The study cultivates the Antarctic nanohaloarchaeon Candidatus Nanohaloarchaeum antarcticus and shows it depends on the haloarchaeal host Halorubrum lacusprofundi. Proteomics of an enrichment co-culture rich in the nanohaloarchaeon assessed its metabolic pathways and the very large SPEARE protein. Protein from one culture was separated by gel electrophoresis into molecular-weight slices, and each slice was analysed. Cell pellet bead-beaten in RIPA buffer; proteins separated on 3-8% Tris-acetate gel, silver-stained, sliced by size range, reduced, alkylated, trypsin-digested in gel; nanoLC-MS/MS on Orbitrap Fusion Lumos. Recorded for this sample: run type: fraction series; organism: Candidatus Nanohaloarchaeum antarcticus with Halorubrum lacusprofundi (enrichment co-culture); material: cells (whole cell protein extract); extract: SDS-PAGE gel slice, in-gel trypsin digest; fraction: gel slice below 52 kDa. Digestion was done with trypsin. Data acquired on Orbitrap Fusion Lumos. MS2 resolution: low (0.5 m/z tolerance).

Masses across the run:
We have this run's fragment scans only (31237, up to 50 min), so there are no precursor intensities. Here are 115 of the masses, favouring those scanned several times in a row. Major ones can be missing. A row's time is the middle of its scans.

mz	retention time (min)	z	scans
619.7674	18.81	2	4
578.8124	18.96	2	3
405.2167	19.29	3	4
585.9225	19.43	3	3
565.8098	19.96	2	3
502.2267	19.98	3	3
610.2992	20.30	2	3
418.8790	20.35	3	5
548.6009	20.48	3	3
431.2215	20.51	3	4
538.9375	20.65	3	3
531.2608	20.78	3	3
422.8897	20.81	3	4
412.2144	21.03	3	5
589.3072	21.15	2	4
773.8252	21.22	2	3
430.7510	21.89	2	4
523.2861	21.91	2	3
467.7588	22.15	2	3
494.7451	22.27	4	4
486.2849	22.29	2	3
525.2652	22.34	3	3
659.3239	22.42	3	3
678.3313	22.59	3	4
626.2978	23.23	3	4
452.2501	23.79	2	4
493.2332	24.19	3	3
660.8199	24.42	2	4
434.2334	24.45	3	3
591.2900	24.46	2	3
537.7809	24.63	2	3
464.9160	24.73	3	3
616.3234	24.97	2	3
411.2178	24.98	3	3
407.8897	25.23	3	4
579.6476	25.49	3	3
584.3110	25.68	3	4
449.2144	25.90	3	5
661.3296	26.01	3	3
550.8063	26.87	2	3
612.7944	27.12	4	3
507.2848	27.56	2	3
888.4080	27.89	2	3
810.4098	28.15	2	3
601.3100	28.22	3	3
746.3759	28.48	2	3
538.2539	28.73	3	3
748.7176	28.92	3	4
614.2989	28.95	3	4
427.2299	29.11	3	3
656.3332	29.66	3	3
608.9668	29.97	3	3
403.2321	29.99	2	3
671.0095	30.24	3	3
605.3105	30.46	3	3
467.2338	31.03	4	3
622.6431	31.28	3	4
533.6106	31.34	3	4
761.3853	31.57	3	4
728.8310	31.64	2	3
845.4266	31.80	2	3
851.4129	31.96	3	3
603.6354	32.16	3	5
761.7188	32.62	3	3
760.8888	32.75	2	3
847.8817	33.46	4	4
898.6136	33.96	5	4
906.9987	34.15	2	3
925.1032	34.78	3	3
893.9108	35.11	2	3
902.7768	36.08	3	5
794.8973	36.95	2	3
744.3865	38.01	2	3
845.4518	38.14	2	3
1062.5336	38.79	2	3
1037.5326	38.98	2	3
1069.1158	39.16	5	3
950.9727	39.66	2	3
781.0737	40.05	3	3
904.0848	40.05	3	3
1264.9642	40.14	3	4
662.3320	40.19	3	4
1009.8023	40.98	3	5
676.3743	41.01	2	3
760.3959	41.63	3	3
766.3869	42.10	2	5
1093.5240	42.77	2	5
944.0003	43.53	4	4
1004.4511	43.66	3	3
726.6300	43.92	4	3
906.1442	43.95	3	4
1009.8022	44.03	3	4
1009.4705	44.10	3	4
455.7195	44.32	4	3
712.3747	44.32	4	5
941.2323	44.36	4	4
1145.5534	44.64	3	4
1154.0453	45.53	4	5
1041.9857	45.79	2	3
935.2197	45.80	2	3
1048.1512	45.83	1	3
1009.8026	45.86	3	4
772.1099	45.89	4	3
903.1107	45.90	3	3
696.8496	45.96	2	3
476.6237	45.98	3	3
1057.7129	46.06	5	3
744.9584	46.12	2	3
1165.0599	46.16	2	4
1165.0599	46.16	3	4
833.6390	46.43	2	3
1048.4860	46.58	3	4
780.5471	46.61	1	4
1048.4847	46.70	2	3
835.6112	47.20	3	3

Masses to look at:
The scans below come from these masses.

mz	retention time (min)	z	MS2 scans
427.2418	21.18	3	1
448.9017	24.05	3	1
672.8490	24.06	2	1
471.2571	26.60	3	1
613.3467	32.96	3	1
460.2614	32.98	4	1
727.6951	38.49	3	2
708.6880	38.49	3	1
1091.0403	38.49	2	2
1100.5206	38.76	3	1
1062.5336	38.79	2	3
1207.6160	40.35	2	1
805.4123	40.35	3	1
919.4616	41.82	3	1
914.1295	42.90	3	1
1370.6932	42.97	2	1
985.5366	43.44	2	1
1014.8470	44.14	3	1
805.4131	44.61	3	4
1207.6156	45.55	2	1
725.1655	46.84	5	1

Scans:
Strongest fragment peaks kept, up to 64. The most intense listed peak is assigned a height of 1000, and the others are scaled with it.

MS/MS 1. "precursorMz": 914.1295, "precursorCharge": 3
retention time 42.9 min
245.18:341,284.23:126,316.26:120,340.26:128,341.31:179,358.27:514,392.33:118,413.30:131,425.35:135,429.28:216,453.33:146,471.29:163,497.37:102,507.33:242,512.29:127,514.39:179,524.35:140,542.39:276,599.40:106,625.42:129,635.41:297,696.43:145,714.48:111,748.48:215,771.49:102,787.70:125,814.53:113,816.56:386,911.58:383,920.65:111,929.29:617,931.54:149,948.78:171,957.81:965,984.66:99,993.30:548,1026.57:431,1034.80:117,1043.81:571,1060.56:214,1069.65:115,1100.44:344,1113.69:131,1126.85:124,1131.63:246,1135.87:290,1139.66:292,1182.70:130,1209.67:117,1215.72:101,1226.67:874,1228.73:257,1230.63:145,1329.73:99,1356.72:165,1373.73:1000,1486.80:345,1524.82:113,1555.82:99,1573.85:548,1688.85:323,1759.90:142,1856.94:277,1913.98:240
Best match: EDLIALTAGPADSLFSLDYLKDMNK - almost certain
What each peak is:
- b2, 245.18
- b3-H2O, 340.26
- b3, 358.27
- y3, 392.33
- b4-H2O, 453.33
- b4, 471.29
- y4, 507.33
- b5-H2O, 524.35
- b5, 542.39
- y5, 635.41
- y19+++, 696.43
- y6, 748.48
- y13++, 787.70
- y7, 911.58
- y16++, 929.29
- y17++, 957.81
- y18++, 993.30
- y8, 1026.57
- y19++, 1043.81
- y20++, 1100.44
- y21-H2O++, 1126.85
- y21++, 1135.87
- y9, 1139.66
- y10-NH3, 1209.67
- y10, 1226.67
- y11-NH3, 1356.72
- y11, 1373.73
- y12, 1486.80
- y13-H2O, 1555.82
- y13, 1573.85
- y14, 1688.85
- y15, 1759.90
- y16, 1856.94
- y17, 1913.98

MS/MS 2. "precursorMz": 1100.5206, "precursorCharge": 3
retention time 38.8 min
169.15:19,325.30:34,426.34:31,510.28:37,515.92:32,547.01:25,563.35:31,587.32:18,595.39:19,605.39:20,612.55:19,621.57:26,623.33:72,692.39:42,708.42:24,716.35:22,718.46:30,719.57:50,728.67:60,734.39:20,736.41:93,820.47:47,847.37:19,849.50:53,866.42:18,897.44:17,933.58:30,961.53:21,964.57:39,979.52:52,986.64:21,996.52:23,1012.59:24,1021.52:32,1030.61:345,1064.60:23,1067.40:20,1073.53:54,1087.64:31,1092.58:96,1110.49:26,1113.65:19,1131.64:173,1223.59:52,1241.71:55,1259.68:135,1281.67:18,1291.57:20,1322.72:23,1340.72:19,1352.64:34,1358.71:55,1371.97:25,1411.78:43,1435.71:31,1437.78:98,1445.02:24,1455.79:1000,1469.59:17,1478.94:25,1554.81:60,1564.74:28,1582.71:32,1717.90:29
Best match: IC(cam)GYEIIDGAMETEYVPVQTPLQETTGER - almost certain
What each peak is:
- y9++, 515.92
- y5, 563.35
- b5, 623.33
- y6, 692.39
- a6, 708.42
- b6-H2O, 718.46
- y13++, 728.67
- b6, 736.41
- y7, 820.47
- b7, 849.50
- y8, 933.58
- b8, 964.57
- b9, 1021.52
- y9, 1030.61
- a10, 1064.60
- b10, 1092.58
- y10, 1131.64
- b11, 1223.59
- y11-H2O, 1241.71
- y11, 1259.68
- b12, 1352.64
- y12, 1358.71
- b13-H2O, 1435.71
- y13-H2O, 1437.78
- y13, 1455.79
- b14-H2O, 1564.74
- b14, 1582.71
- y15, 1717.90

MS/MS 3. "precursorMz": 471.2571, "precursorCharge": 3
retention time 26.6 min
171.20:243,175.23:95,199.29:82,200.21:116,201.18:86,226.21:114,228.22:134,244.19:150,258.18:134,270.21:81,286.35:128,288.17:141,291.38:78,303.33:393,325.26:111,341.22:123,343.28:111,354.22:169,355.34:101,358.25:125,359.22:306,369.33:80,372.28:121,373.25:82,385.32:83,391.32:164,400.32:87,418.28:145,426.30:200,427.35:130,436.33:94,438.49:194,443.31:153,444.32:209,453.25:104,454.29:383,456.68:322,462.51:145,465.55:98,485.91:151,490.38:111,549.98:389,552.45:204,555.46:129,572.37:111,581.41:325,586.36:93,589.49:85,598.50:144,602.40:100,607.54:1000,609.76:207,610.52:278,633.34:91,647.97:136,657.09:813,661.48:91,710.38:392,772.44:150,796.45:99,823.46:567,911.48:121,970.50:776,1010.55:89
Best match: VVDKFLEYDKR - almost certain
What each peak is:
- a2, 171.20
- y1, 175.23
- b2, 199.29
- y4++, 291.38
- y2, 303.33
- y3, 418.28
- prec-H2O+++, 465.55
- y7++, 485.91
- y8++, 549.98
- b9++, 555.46
- y4, 581.41
- b5, 589.49
- y9++, 607.54
- b10-H2O++, 610.52
- y10++, 657.09
- y5, 710.38
- y6, 823.46
- y7, 970.50

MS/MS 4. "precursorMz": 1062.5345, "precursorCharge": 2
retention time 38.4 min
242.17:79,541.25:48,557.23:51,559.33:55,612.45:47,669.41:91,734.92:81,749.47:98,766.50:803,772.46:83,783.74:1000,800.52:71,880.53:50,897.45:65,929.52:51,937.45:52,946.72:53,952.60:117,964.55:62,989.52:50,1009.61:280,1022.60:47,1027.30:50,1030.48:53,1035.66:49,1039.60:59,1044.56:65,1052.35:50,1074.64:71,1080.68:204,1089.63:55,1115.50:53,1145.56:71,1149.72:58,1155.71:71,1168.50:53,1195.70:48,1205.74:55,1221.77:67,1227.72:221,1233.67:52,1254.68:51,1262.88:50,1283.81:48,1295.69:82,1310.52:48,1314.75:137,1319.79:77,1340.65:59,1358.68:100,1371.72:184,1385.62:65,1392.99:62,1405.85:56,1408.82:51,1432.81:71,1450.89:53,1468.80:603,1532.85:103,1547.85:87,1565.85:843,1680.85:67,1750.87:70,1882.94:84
Best match: LQSDDPPGSFAGWPGPNLLR - highly likely
What each peak is:
- b2, 242.17
- b5-H2O, 541.25
- b5, 559.33
- y5, 612.45
- y6, 669.41
- y14++, 734.92
- y7-NH3, 749.47
- y7, 766.50
- y15++, 783.74
- b9-NH3, 880.53
- b9, 897.45
- y8, 952.60
- y9, 1009.61
- b10, 1044.56
- y10, 1080.68
- b11, 1115.50
- y11, 1227.72
- y12, 1314.75
- b13-H2O, 1340.65
- b13, 1358.68
- y13, 1371.72
- y14-H2O, 1450.89
- y14, 1468.80
- y15-H2O, 1547.85
- y15, 1565.85
- y16, 1680.85
- y18, 1882.94

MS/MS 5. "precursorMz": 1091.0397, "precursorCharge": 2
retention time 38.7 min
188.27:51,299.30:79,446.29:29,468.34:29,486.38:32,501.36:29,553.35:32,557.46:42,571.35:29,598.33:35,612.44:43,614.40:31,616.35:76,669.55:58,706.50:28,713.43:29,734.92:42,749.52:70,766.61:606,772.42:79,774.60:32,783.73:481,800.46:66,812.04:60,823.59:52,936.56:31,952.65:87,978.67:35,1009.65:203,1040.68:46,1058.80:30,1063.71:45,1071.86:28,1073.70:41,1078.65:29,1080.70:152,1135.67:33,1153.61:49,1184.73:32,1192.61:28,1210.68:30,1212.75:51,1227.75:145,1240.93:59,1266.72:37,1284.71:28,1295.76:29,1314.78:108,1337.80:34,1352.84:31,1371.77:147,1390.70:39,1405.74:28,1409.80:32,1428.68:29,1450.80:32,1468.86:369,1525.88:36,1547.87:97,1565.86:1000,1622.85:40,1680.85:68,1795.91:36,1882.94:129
Against scan 4, the neutral mass is about 57.01 Da heavier. Shared peaks include that scan's y12, y13, y14, y14++, y15, y15++, y16 and y18. Shifted by that mass: scan 4's b2 to 299.30, b5 to 616.35.
Best match: (cam)-LQSDDPPGSFAGWPGPNLLR - about even
What each peak is:
- b2, 299.30
- b4, 501.36
- b5-H2O, 598.33
- y5, 612.44
- y11++, 614.40
- b5, 616.35
- y6, 669.55
- b6, 713.43
- y14++, 734.92
- y7-NH3, 749.52
- y7, 766.61
- y15++, 783.73
- b9-H2O, 936.56
- y8, 952.65
- y9, 1009.65
- y10-NH3, 1063.71
- y10, 1080.70
- y11-NH3, 1210.68
- b12-NH3, 1212.75
- y11, 1227.75
- y12, 1314.78
- y13, 1371.77
- y14-H2O, 1450.80
- y14, 1468.86
- y15-H2O, 1547.87
- y15, 1565.86
- y16, 1680.85
- y17, 1795.91
- y18, 1882.94

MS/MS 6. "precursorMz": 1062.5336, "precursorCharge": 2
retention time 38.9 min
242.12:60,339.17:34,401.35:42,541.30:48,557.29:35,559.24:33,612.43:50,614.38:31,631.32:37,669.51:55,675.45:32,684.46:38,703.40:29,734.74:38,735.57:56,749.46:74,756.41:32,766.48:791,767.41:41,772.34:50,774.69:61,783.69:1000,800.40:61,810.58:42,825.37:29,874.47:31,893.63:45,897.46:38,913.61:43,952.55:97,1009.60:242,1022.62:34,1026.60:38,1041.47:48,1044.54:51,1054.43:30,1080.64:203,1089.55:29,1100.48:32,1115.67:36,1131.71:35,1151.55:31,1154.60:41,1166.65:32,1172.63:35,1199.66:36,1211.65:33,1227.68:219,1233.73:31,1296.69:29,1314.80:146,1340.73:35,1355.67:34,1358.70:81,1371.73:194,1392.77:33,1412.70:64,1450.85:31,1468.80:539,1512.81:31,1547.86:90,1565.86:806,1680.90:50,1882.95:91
Same precursor as scan 4 and at about the same time. Shared peaks include scan 4's y11, y12, y13, y14, y15, y15++, y16 and y18.
Best match: LQSDDPPGSFAGWPGPNLLR - almost certain
What each peak is:
- b2, 242.12
- y3, 401.35
- b5-H2O, 541.30
- b5, 559.24
- y5, 612.43
- y11++, 614.38
- y6, 669.51
- y7-NH3, 749.46
- y7, 766.48
- y7 isotope, 767.41
- y15++, 783.69
- b9, 897.46
- y8, 952.55
- y9, 1009.60
- b10-H2O, 1026.60
- b10, 1044.54
- y10, 1080.64
- b11, 1115.67
- b12-H2O, 1154.60
- b12, 1172.63
- y11, 1227.68
- y12-H2O, 1296.69
- y12, 1314.80
- b13-H2O, 1340.73
- b13, 1358.70
- y13, 1371.73
- y14-H2O, 1450.85
- y14, 1468.80
- b15, 1512.81
- y15-H2O, 1547.86
- y15, 1565.86
- y16, 1680.90
- y18, 1882.95

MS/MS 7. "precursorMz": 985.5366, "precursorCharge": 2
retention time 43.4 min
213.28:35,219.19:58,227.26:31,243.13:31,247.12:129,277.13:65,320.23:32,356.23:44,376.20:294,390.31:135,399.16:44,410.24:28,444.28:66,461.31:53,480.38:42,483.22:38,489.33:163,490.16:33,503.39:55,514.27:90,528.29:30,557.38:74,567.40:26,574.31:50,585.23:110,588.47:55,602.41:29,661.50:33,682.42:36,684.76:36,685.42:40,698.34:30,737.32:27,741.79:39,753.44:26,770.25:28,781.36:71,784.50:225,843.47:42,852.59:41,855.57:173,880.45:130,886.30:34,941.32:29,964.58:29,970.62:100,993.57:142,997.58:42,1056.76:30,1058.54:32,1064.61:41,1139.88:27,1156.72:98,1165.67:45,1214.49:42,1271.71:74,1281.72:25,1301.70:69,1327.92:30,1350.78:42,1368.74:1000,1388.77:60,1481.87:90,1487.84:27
Best match: VFELLPDWDAPVVLATGK - almost certain
What each peak is:
- a2, 219.19
- b2, 247.12
- b3 or y4, 376.20
- a4, 461.31
- b4 or y5, 489.33
- a5, 574.31
- y6, 588.47
- b5, 602.41
- y8, 784.50
- y9, 855.57
- y10, 970.62
- y11, 1156.72
- y12, 1271.71
- y13-H2O, 1350.78
- y13, 1368.74
- y14, 1481.87

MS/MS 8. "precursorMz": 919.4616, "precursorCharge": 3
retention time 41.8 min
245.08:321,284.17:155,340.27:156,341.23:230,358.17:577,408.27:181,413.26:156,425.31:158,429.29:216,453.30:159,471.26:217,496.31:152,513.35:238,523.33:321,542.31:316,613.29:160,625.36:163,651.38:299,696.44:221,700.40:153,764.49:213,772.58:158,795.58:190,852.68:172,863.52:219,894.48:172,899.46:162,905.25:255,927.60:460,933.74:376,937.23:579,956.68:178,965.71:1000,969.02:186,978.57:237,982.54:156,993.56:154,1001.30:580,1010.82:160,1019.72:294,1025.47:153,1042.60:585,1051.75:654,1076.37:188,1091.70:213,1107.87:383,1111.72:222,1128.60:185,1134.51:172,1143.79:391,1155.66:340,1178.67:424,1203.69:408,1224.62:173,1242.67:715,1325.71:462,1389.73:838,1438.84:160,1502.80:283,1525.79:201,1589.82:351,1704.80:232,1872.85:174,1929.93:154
Compared with scan 1, the neutral mass is about 16.00 Da heavier. Shared peaks include scan 1's b2, b3, b4 and b5. Shifted by that mass: scan 1's y3 to 408.27, y4 to 523.33, y5 to 651.38, y6 to 764.49, y7 to 927.60.
Best match: EDLIALTAGPADSLFSLDYLKDM(ox)NK - almost certain
What each peak is:
- b2, 245.08
- b3-H2O, 340.27
- b3-NH3, 341.23
- b3, 358.17
- y3, 408.27
- b4-H2O, 453.30
- b4, 471.26
- y4, 523.33
- b5, 542.31
- y16+++, 625.36
- y5, 651.38
- y6, 764.49
- y13++, 795.58
- y7, 927.60
- y16++, 937.23
- y17-H2O++, 956.68
- y17++, 965.71
- y18++, 1001.30
- y8-NH3, 1025.47
- y8, 1042.60
- y19++, 1051.75
- y20++, 1107.87
- y21++, 1143.79
- y9, 1155.66
- y10-H2O, 1224.62
- y10, 1242.67
- y11, 1389.73
- y12, 1502.80
- y13, 1589.82
- y14, 1704.80
- y16, 1872.85
- y17, 1929.93

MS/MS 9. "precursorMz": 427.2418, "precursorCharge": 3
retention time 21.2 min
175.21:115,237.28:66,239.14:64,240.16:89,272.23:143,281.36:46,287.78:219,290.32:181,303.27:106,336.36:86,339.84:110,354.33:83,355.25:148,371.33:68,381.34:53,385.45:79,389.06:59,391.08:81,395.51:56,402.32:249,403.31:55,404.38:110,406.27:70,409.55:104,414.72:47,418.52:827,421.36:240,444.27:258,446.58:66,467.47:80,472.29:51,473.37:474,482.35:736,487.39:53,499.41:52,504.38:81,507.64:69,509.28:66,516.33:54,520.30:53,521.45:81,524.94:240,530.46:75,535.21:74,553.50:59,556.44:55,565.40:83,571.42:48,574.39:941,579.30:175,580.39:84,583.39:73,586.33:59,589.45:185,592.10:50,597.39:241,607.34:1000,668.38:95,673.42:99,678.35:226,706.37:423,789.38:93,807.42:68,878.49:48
Best match: TRGEYVTAVKR - almost certain
What each peak is:
- y1, 175.21
- y4++, 237.28
- b2-H2O, 240.16
- y5++, 287.78
- y2, 303.27
- y3, 402.32
- y3 isotope, 403.31
- b7++, 404.38
- y7++, 418.52
- prec-H2O+++, 421.36
- b4, 444.27
- y4, 473.37
- b10++, 553.50
- y5-H2O, 556.44
- y5, 574.39
- b5, 607.34
- y6, 673.42
- b6, 706.37
- b7, 807.42
- b8, 878.49

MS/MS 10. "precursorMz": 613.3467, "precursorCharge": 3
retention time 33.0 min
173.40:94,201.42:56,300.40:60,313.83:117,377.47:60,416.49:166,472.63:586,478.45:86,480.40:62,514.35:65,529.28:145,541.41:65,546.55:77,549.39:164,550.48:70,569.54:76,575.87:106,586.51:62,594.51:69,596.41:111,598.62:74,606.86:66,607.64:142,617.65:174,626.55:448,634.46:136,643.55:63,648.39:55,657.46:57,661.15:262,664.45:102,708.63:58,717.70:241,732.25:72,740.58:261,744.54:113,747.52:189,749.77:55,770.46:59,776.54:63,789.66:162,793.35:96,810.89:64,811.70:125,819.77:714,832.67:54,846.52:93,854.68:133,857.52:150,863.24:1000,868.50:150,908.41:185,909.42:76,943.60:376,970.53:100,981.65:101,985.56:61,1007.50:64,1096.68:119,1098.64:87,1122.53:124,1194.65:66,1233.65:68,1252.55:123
Best match: LSGFLSHDLKNPLAVAR - almost certain
What each peak is:
- y3++ or a2, 173.40
- y6++, 313.83
- y4, 416.49
- y5, 529.28
- y16+++, 575.87
- b11++, 606.86
- y11++, 617.65
- y6, 626.55
- y12++, 661.15
- y13-H2O++, 708.63
- y13++, 717.70
- y7, 740.58
- b14++, 747.52
- y15++, 819.77
- b16++, 832.67
- b8, 857.52
- y16++, 863.24
- y8, 868.50
- b9, 970.53
- y9, 981.65
- y10, 1096.68
- b10, 1098.64
- b11-H2O, 1194.65
- y11, 1233.65

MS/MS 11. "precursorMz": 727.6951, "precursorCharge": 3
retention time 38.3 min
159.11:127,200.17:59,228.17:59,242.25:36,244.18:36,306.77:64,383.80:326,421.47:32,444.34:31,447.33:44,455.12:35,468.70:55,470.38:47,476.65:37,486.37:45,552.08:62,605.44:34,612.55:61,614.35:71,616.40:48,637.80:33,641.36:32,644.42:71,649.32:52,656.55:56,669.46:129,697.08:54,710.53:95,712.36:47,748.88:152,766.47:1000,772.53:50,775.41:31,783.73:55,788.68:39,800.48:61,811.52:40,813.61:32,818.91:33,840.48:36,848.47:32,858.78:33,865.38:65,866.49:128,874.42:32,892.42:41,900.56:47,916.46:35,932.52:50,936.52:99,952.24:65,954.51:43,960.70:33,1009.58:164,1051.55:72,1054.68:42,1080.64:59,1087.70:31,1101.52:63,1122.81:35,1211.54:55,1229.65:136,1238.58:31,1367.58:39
Against scan 4, the neutral mass is about 57.01 Da heavier. Recurring here: that scan's b2, y5, y6, y7, y9 and y10. Shifted by that mass: that scan's b5 to 616.40, b9 to 954.51, b10 to 1101.52.
Best match: LQSDD(cam)PPGSFAGWPGPNLLR - about even / LQSD(cam)DPPGSFAGWPGPNLLR - less likely / (cam)-LQSDDPPGSFAGWPGPNLLR - less likely
What each peak is (top candidate):
- immonium W, 159.11
- b2, 242.25
- y5++, 306.77
- y7++, 383.80
- b4, 444.34
- y5, 612.55
- y11++, 614.35
- b5, 616.40
- y6, 669.46
- y7, 766.47
- b9-H2O, 936.52
- b9, 954.51
- y9, 1009.58
- y10, 1080.64
- b10, 1101.52
- b12-H2O, 1211.54
- b12, 1229.65

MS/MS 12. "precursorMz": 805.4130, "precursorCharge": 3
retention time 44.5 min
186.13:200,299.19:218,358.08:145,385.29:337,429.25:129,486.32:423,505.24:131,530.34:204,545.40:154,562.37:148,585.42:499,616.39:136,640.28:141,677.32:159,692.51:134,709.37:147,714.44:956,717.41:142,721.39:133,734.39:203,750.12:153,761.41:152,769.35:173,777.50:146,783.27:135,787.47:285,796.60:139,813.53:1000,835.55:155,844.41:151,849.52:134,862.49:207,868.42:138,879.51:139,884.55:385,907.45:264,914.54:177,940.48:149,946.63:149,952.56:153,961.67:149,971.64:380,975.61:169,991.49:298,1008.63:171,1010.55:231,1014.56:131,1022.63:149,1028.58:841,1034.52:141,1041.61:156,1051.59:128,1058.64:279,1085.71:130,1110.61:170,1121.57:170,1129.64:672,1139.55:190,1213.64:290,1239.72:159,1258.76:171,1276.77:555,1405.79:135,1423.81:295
Best match: GQLYTADELFFTGSAVEVTPIR - almost certain
What each peak is:
- b2, 186.13
- b3, 299.19
- y3, 385.29
- y4, 486.32
- b5-H2O, 545.40
- y5, 585.42
- b6-H2O, 616.39
- y6, 714.44
- a7, 721.39
- y14++, 769.35
- y7, 813.53
- y8, 884.55
- y9, 971.64
- b9, 991.49
- y10-H2O, 1010.55
- y10, 1028.58
- y19++, 1058.64
- a10, 1110.61
- b10-NH3, 1121.57
- y11, 1129.64
- y12-H2O, 1258.76
- y12, 1276.77
- y13-H2O, 1405.79
- y13, 1423.81

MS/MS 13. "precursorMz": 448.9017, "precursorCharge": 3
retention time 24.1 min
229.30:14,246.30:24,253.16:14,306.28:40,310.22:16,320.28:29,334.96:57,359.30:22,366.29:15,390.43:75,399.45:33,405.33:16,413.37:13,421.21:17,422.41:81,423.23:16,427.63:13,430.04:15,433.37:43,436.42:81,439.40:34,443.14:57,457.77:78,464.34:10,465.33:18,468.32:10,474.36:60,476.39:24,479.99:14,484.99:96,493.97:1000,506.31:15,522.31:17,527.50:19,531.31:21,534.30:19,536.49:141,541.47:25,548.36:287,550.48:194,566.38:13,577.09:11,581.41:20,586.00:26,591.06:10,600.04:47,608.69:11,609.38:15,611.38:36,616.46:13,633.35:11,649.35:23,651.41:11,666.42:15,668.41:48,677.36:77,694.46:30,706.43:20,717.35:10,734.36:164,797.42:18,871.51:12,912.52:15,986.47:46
Best match: RYLDEGHDIVK - almost certain
What each peak is:
- y2, 246.30
- y5++, 306.28
- b2, 320.28
- y6++, 334.96
- y3, 359.30
- y7++, 399.45
- b3, 433.37
- b7++, 436.42
- y4, 474.36
- b8-H2O++, 484.99
- b8++, 493.97
- b4-NH3, 531.31
- b4, 548.36
- b9++, 550.48
- b10++, 600.04
- y5, 611.38
- y6, 668.41
- b5, 677.36
- b6, 734.36
- b8, 986.47

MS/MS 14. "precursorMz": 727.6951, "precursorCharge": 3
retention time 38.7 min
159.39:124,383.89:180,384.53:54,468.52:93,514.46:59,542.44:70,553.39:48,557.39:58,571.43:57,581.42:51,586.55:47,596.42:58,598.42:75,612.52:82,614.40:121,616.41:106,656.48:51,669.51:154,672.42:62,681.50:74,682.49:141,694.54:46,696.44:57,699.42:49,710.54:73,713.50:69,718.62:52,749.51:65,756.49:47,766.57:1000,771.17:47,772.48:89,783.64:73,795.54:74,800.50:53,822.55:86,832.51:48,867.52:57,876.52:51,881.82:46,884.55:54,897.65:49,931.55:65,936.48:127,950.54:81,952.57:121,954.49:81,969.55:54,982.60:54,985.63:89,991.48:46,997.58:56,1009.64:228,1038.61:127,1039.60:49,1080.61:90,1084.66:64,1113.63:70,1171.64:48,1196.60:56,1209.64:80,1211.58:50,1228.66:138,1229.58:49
Best match: (cam)-LQSDDPPGSFAGWPGPNLLR - less likely / LQSDD(cam)PPGSFAGWPGPNLLR - less likely / LQSD(cam)DPPGSFAGWPGPNLLR - less likely
What each peak is (top candidate):
- y7++, 383.89
- b10-H2O++, 542.44
- b5-H2O, 598.42
- y5, 612.52
- y11++, 614.40
- b5, 616.41
- y6, 669.51
- b6-NH3, 696.44
- b13-H2O++, 699.42
- b6, 713.50
- y7-NH3, 749.51
- y7, 766.57
- y15++, 783.64
- b8, 867.52
- b9-H2O, 936.48
- y8, 952.57
- b9, 954.49
- y9, 1009.64
- y10, 1080.61
- b12-H2O, 1211.58

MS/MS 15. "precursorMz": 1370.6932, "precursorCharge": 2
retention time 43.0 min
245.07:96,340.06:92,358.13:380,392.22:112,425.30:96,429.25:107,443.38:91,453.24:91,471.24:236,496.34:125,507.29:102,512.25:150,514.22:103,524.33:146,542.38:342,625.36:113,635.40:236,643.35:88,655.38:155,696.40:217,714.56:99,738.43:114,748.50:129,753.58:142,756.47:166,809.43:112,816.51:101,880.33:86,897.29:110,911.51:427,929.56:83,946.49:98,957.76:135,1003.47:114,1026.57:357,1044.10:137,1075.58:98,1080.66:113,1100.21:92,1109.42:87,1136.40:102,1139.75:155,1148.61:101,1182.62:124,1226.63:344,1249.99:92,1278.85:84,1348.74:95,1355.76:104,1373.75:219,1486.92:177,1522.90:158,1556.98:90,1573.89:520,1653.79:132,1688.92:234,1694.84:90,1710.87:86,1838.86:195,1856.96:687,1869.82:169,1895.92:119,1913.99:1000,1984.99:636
Same neutral mass as scan 1, in a different charge state and at about the same time. Shared peaks include that scan's y10, y11, y13, y14, y16, y17, y17++ and y20++.
Best match: EDLIALTAGPADSLFSLDYLKDMNK - almost certain
What each peak is:
- b2, 245.07
- b3, 358.13
- y3, 392.22
- a4, 443.38
- b4-H2O, 453.24
- b4, 471.24
- y4, 507.29
- b5-H2O, 524.33
- b5, 542.38
- y5, 635.40
- b6, 655.38
- b7-H2O, 738.43
- y6, 748.50
- b7, 756.47
- b8-H2O, 809.43
- y7, 911.51
- y17++, 957.76
- y8, 1026.57
- y20++, 1100.21
- y9, 1139.75
- y10, 1226.63
- y11-H2O, 1355.76
- y11, 1373.75
- y13, 1573.89
- y14, 1688.92
- y16-H2O, 1838.86
- y16, 1856.96
- y17-H2O, 1895.92
- y17, 1913.99
- y18, 1984.99

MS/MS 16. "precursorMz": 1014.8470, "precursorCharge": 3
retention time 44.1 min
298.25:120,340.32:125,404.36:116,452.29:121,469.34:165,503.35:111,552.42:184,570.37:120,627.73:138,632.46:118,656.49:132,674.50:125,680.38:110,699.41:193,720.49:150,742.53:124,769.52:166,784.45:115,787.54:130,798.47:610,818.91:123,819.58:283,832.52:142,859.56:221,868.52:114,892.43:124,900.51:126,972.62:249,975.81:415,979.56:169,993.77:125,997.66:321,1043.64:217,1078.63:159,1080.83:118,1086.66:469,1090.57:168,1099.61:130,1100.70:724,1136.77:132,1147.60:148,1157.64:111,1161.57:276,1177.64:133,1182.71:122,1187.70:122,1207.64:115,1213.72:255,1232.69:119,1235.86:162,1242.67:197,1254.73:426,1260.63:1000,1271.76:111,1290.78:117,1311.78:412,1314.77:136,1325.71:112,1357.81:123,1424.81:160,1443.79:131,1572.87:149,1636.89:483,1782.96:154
Best match: LGYEPKDDGDAVPIEETLGALNELVEAGK - almost certain
What each peak is:
- y4, 404.36
- y5, 503.35
- y8, 859.56
- y17++, 892.43
- b8-H2O, 900.51
- y9, 972.62
- y10, 1043.64
- b10, 1090.57
- y11, 1100.70
- b11, 1161.57
- y12, 1213.72
- a12, 1232.69
- b12, 1260.63
- y25++, 1290.78
- y13, 1314.77
- b13, 1357.81
- y14, 1443.79
- y15, 1572.87
- y17, 1782.96

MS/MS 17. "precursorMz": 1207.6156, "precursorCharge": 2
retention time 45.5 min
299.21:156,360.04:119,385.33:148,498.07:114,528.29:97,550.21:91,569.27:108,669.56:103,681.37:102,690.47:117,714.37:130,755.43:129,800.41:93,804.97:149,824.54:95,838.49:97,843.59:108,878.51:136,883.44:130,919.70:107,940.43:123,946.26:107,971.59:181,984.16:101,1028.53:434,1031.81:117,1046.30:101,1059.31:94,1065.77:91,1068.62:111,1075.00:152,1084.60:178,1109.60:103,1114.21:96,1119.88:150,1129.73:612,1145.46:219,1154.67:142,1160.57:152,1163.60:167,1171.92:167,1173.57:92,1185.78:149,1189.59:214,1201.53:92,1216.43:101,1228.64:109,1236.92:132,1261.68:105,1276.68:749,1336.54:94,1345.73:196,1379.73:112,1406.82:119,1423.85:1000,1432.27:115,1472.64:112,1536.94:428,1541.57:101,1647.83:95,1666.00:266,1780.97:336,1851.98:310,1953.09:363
The same neutral mass as scan 12, at another charge. Recurring here: that scan's b3, y3, y6, y9, y10, y11, y12 and y13.
Best match: GQLYTADELFFTGSAVEVTPIR - almost certain
What each peak is:
- b3, 299.21
- y3, 385.33
- y6, 714.37
- y15-H2O++, 824.54
- b8, 878.51
- y9, 971.59
- y10, 1028.53
- y11, 1129.73
- y12, 1276.68
- y13-NH3, 1406.82
- y13, 1423.85
- y14, 1536.94
- y15, 1666.00
- y16, 1780.97
- y17, 1851.98
- y18, 1953.09

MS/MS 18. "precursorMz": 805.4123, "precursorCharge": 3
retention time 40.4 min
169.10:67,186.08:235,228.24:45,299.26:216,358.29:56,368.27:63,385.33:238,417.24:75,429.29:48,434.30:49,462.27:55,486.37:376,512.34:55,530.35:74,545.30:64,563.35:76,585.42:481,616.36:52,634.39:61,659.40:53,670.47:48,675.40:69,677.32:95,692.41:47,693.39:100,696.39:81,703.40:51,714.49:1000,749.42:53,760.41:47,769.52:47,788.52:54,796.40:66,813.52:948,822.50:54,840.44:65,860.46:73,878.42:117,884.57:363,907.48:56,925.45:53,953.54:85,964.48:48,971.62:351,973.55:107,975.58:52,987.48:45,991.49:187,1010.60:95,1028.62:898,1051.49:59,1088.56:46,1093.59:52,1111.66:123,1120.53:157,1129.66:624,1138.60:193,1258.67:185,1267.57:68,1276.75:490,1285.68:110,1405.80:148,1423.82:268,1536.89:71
The same neutral mass as scan 17, in a different charge state, but 5 min earlier. Shared peaks include that scan's y3, y6, y9, y10, y11, y12, y13 and y14.
Best match: GQLYTADELFFTGSAVEVTPIR - almost certain
What each peak is:
- b2-NH3, 169.10
- b2, 186.08
- b3, 299.26
- y3-NH3, 368.27
- y3, 385.33
- a4, 434.30
- b4, 462.27
- y4, 486.37
- b5-H2O, 545.30
- b5, 563.35
- y5, 585.42
- b6-H2O, 616.36
- b6, 634.39
- y6-H2O, 696.39
- y13-H2O++, 703.40
- y6, 714.49
- b7, 749.42
- y7, 813.52
- b8-H2O, 860.46
- b8, 878.42
- y8, 884.57
- y9-H2O, 953.54
- y9, 971.62
- b9-H2O, 973.55
- b9, 991.49
- y10-H2O, 1010.60
- y10, 1028.62
- b21-H2O++ or y11-H2O, 1111.66
- b21++ or b10-H2O, 1120.53
- y11, 1129.66
- b10, 1138.60
- y12-H2O, 1258.67
- b11-H2O, 1267.57
- y12, 1276.75
- b11, 1285.68
- y13-H2O, 1405.80
- y13, 1423.82
- y14, 1536.89

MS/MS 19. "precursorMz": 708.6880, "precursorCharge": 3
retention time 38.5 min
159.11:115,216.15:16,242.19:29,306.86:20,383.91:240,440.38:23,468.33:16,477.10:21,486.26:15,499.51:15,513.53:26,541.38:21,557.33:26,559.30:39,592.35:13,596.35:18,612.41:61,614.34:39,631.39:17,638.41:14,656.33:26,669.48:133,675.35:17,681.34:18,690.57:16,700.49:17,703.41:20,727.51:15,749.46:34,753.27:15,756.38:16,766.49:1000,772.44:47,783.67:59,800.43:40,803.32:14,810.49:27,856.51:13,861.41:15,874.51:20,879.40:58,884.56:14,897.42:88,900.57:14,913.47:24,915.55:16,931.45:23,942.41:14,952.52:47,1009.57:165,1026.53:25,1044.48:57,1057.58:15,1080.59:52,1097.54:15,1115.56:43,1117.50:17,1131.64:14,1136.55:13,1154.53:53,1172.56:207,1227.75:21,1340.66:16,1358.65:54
Same neutral mass as scan 6, in a different charge state and at about the same time. Recurring here: that scan's y6, y7, y8, y9, y10, y11, y11++ and y15++.
Best match: LQSDDPPGSFAGWPGPNLLR - almost certain
What each peak is:
- immonium W, 159.11
- b2, 242.19
- y5++, 306.86
- y7++, 383.91
- b5, 559.30
- y5, 612.41
- y11++, 614.34
- b6, 656.33
- y6, 669.48
- y7-NH3, 749.46
- y7, 766.49
- y15++, 783.67
- b8, 810.49
- b9-H2O, 879.40
- b9, 897.42
- y8, 952.52
- y9, 1009.57
- b10-H2O, 1026.53
- b10, 1044.48
- y10, 1080.59
- b11, 1115.56
- b12-H2O, 1154.53
- b12, 1172.56
- y11, 1227.75
- b13, 1358.65

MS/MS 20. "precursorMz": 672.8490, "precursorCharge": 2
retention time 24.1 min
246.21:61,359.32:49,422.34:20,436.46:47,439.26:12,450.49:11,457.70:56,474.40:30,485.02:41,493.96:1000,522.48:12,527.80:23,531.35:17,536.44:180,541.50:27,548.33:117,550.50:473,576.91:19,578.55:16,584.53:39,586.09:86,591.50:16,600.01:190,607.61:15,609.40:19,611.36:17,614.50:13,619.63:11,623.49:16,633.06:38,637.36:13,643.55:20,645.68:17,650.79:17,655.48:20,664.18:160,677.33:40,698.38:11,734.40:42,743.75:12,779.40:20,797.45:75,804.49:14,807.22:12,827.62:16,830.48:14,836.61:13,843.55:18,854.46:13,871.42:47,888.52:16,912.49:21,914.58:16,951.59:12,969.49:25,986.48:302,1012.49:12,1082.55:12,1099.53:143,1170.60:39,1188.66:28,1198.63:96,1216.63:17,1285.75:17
Same neutral mass as scan 13, in a different charge state and at about the same time. The peaks in common include that scan's b6, b8, b8++, b9++, b10++, y2, y3 and y4.
Best match: RYLDEGHDIVK - almost certain
What each peak is:
- y2, 246.21
- y3, 359.32
- y4, 474.40
- b8++, 493.96
- b4, 548.33
- b9++, 550.50
- y10-H2O++, 586.09
- b10++, 600.01
- prec-H2O++, 664.18
- b5, 677.33
- b6, 734.40
- y7, 797.45
- b7, 871.42
- y8, 912.49
- b8-NH3, 969.49
- b8, 986.48
- b9, 1099.53
- y10, 1188.66
- b10, 1198.63

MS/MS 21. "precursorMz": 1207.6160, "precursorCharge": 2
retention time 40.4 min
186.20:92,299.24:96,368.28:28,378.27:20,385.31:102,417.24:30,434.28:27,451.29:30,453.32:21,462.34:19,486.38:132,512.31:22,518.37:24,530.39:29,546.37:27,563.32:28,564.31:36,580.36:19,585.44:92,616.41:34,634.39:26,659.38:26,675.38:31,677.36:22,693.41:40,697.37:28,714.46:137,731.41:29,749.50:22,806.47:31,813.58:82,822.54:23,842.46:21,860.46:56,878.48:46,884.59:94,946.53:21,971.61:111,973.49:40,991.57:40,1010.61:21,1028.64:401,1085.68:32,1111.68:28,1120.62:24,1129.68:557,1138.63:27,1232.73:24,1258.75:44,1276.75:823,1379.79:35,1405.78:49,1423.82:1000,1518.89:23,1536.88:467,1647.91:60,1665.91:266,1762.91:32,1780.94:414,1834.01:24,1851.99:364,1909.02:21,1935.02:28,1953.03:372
Same neutral mass as scan 12, in a different charge state, but 4 min earlier. Shared peaks include scan 12's y6, y7, y8, y9, y10, y11, y12 and y13.
Best match: GQLYTADELFFTGSAVEVTPIR - almost certain
What each peak is:
- b2, 186.20
- b3, 299.24
- y3-NH3, 368.28
- y3, 385.31
- a4, 434.28
- b4, 462.34
- y4, 486.38
- b5-NH3, 546.37
- b5, 563.32
- y5, 585.44
- b6-H2O, 616.41
- b6, 634.39
- y6-NH3, 697.37
- y6, 714.46
- b7-H2O, 731.41
- b7, 749.50
- y7, 813.58
- b8-H2O, 860.46
- b8, 878.48
- y8, 884.59
- y9, 971.61
- b9-H2O, 973.49
- b9, 991.57
- y10-H2O, 1010.61
- y10, 1028.64
- y11-H2O, 1111.68
- b10-H2O, 1120.62
- y11, 1129.68
- b10, 1138.63
- y12-H2O, 1258.75
- y12, 1276.75
- y13-H2O, 1405.78
- y13, 1423.82
- y14-H2O, 1518.89
- y14, 1536.88
- y15-H2O, 1647.91
- y15, 1665.91
- y16-H2O, 1762.91
- y16, 1780.94
- y17-H2O, 1834.01
- y17, 1851.99
- y18-H2O, 1935.02
- y18, 1953.03

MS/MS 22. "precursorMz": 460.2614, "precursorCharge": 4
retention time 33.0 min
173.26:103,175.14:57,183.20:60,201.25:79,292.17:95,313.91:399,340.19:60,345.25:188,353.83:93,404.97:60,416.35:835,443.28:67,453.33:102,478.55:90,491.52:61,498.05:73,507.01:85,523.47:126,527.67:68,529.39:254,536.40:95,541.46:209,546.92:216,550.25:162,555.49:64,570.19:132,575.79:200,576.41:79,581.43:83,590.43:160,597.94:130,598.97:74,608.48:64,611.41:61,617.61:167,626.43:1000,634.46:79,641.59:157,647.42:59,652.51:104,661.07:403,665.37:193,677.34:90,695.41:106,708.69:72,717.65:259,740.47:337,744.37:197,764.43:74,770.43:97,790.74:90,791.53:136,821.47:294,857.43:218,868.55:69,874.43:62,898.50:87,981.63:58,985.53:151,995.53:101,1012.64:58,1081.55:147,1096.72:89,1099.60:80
The same neutral mass as scan 10, at another charge and at about the same time. Recurring here: scan 10's y7, y8, y9, y10, y11++, y12++, y13++ and y16+++.
Best match: LSGFLSHDLKNPLAVAR - almost certain
What each peak is:
- y3++ or a2, 173.26
- y1, 175.14
- b2-H2O, 183.20
- b2, 201.25
- y6++, 313.91
- y3, 345.25
- y4, 416.35
- y9++, 491.52
- y14+++, 527.67
- y5, 529.39
- y15+++, 546.92
- y16+++, 575.79
- b11-H2O++, 597.94
- y11++, 617.61
- y6, 626.43
- y12++, 661.07
- y13++, 717.65
- y7, 740.47
- b8, 857.43
- y8, 868.55
- y9, 981.63
- b10-NH3, 1081.55
- y10, 1096.72

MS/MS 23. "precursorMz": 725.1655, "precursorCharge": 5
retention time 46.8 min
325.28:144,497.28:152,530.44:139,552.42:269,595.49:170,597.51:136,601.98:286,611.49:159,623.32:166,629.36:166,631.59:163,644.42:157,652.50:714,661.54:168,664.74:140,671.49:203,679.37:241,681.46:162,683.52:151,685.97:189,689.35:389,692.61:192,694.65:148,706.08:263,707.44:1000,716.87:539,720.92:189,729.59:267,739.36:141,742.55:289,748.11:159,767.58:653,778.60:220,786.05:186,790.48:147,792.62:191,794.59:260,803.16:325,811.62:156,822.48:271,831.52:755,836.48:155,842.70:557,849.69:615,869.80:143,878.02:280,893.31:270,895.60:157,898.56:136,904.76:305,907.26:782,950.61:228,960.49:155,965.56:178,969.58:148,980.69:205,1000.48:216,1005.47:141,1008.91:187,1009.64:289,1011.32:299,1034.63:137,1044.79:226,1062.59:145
Best match: IIAVGHHEDRLELAEEFGATETVSERGEAAVER as its M+1 isotope - highly likely
What each peak is:
- y11++, 601.98
- y12++, 652.50
- b12++, 685.97
- y13++, 716.87
- b13++, 742.55
- y14++, 767.58
- y15++, 803.16
- y16++, 831.52
- b15++, 842.70
- y17++, 904.76
- b16++, 907.26
- y18++, 969.58
- b17++, 980.69
- b18++, 1008.91
- b19++, 1044.79

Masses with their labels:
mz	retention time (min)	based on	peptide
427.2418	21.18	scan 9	TRGEYVTAVKR
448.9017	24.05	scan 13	RYLDEGHDIVK
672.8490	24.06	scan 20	RYLDEGHDIVK
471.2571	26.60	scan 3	VVDKFLEYDKR
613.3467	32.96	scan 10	LSGFLSHDLKNPLAVAR
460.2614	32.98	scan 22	LSGFLSHDLKNPLAVAR
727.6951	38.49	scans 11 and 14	LQSDD(cam)PPGSFAGWPGPNLLR (uncertain)
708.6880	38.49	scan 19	LQSDDPPGSFAGWPGPNLLR
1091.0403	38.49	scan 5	(cam)-LQSDDPPGSFAGWPGPNLLR (uncertain)
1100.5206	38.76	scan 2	IC(cam)GYEIIDGAMETEYVPVQTPLQETTGER
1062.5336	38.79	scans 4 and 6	LQSDDPPGSFAGWPGPNLLR
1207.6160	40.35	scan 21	GQLYTADELFFTGSAVEVTPIR
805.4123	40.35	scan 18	GQLYTADELFFTGSAVEVTPIR
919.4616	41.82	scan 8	EDLIALTAGPADSLFSLDYLKDM(ox)NK
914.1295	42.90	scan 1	EDLIALTAGPADSLFSLDYLKDMNK
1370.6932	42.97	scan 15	EDLIALTAGPADSLFSLDYLKDMNK
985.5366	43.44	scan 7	VFELLPDWDAPVVLATGK
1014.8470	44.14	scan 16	LGYEPKDDGDAVPIEETLGALNELVEAGK
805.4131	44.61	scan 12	GQLYTADELFFTGSAVEVTPIR
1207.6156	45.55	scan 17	GQLYTADELFFTGSAVEVTPIR
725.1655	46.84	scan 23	IIAVGHHEDRLELAEEFGATETVSERGEAAVER as its M+1 isotope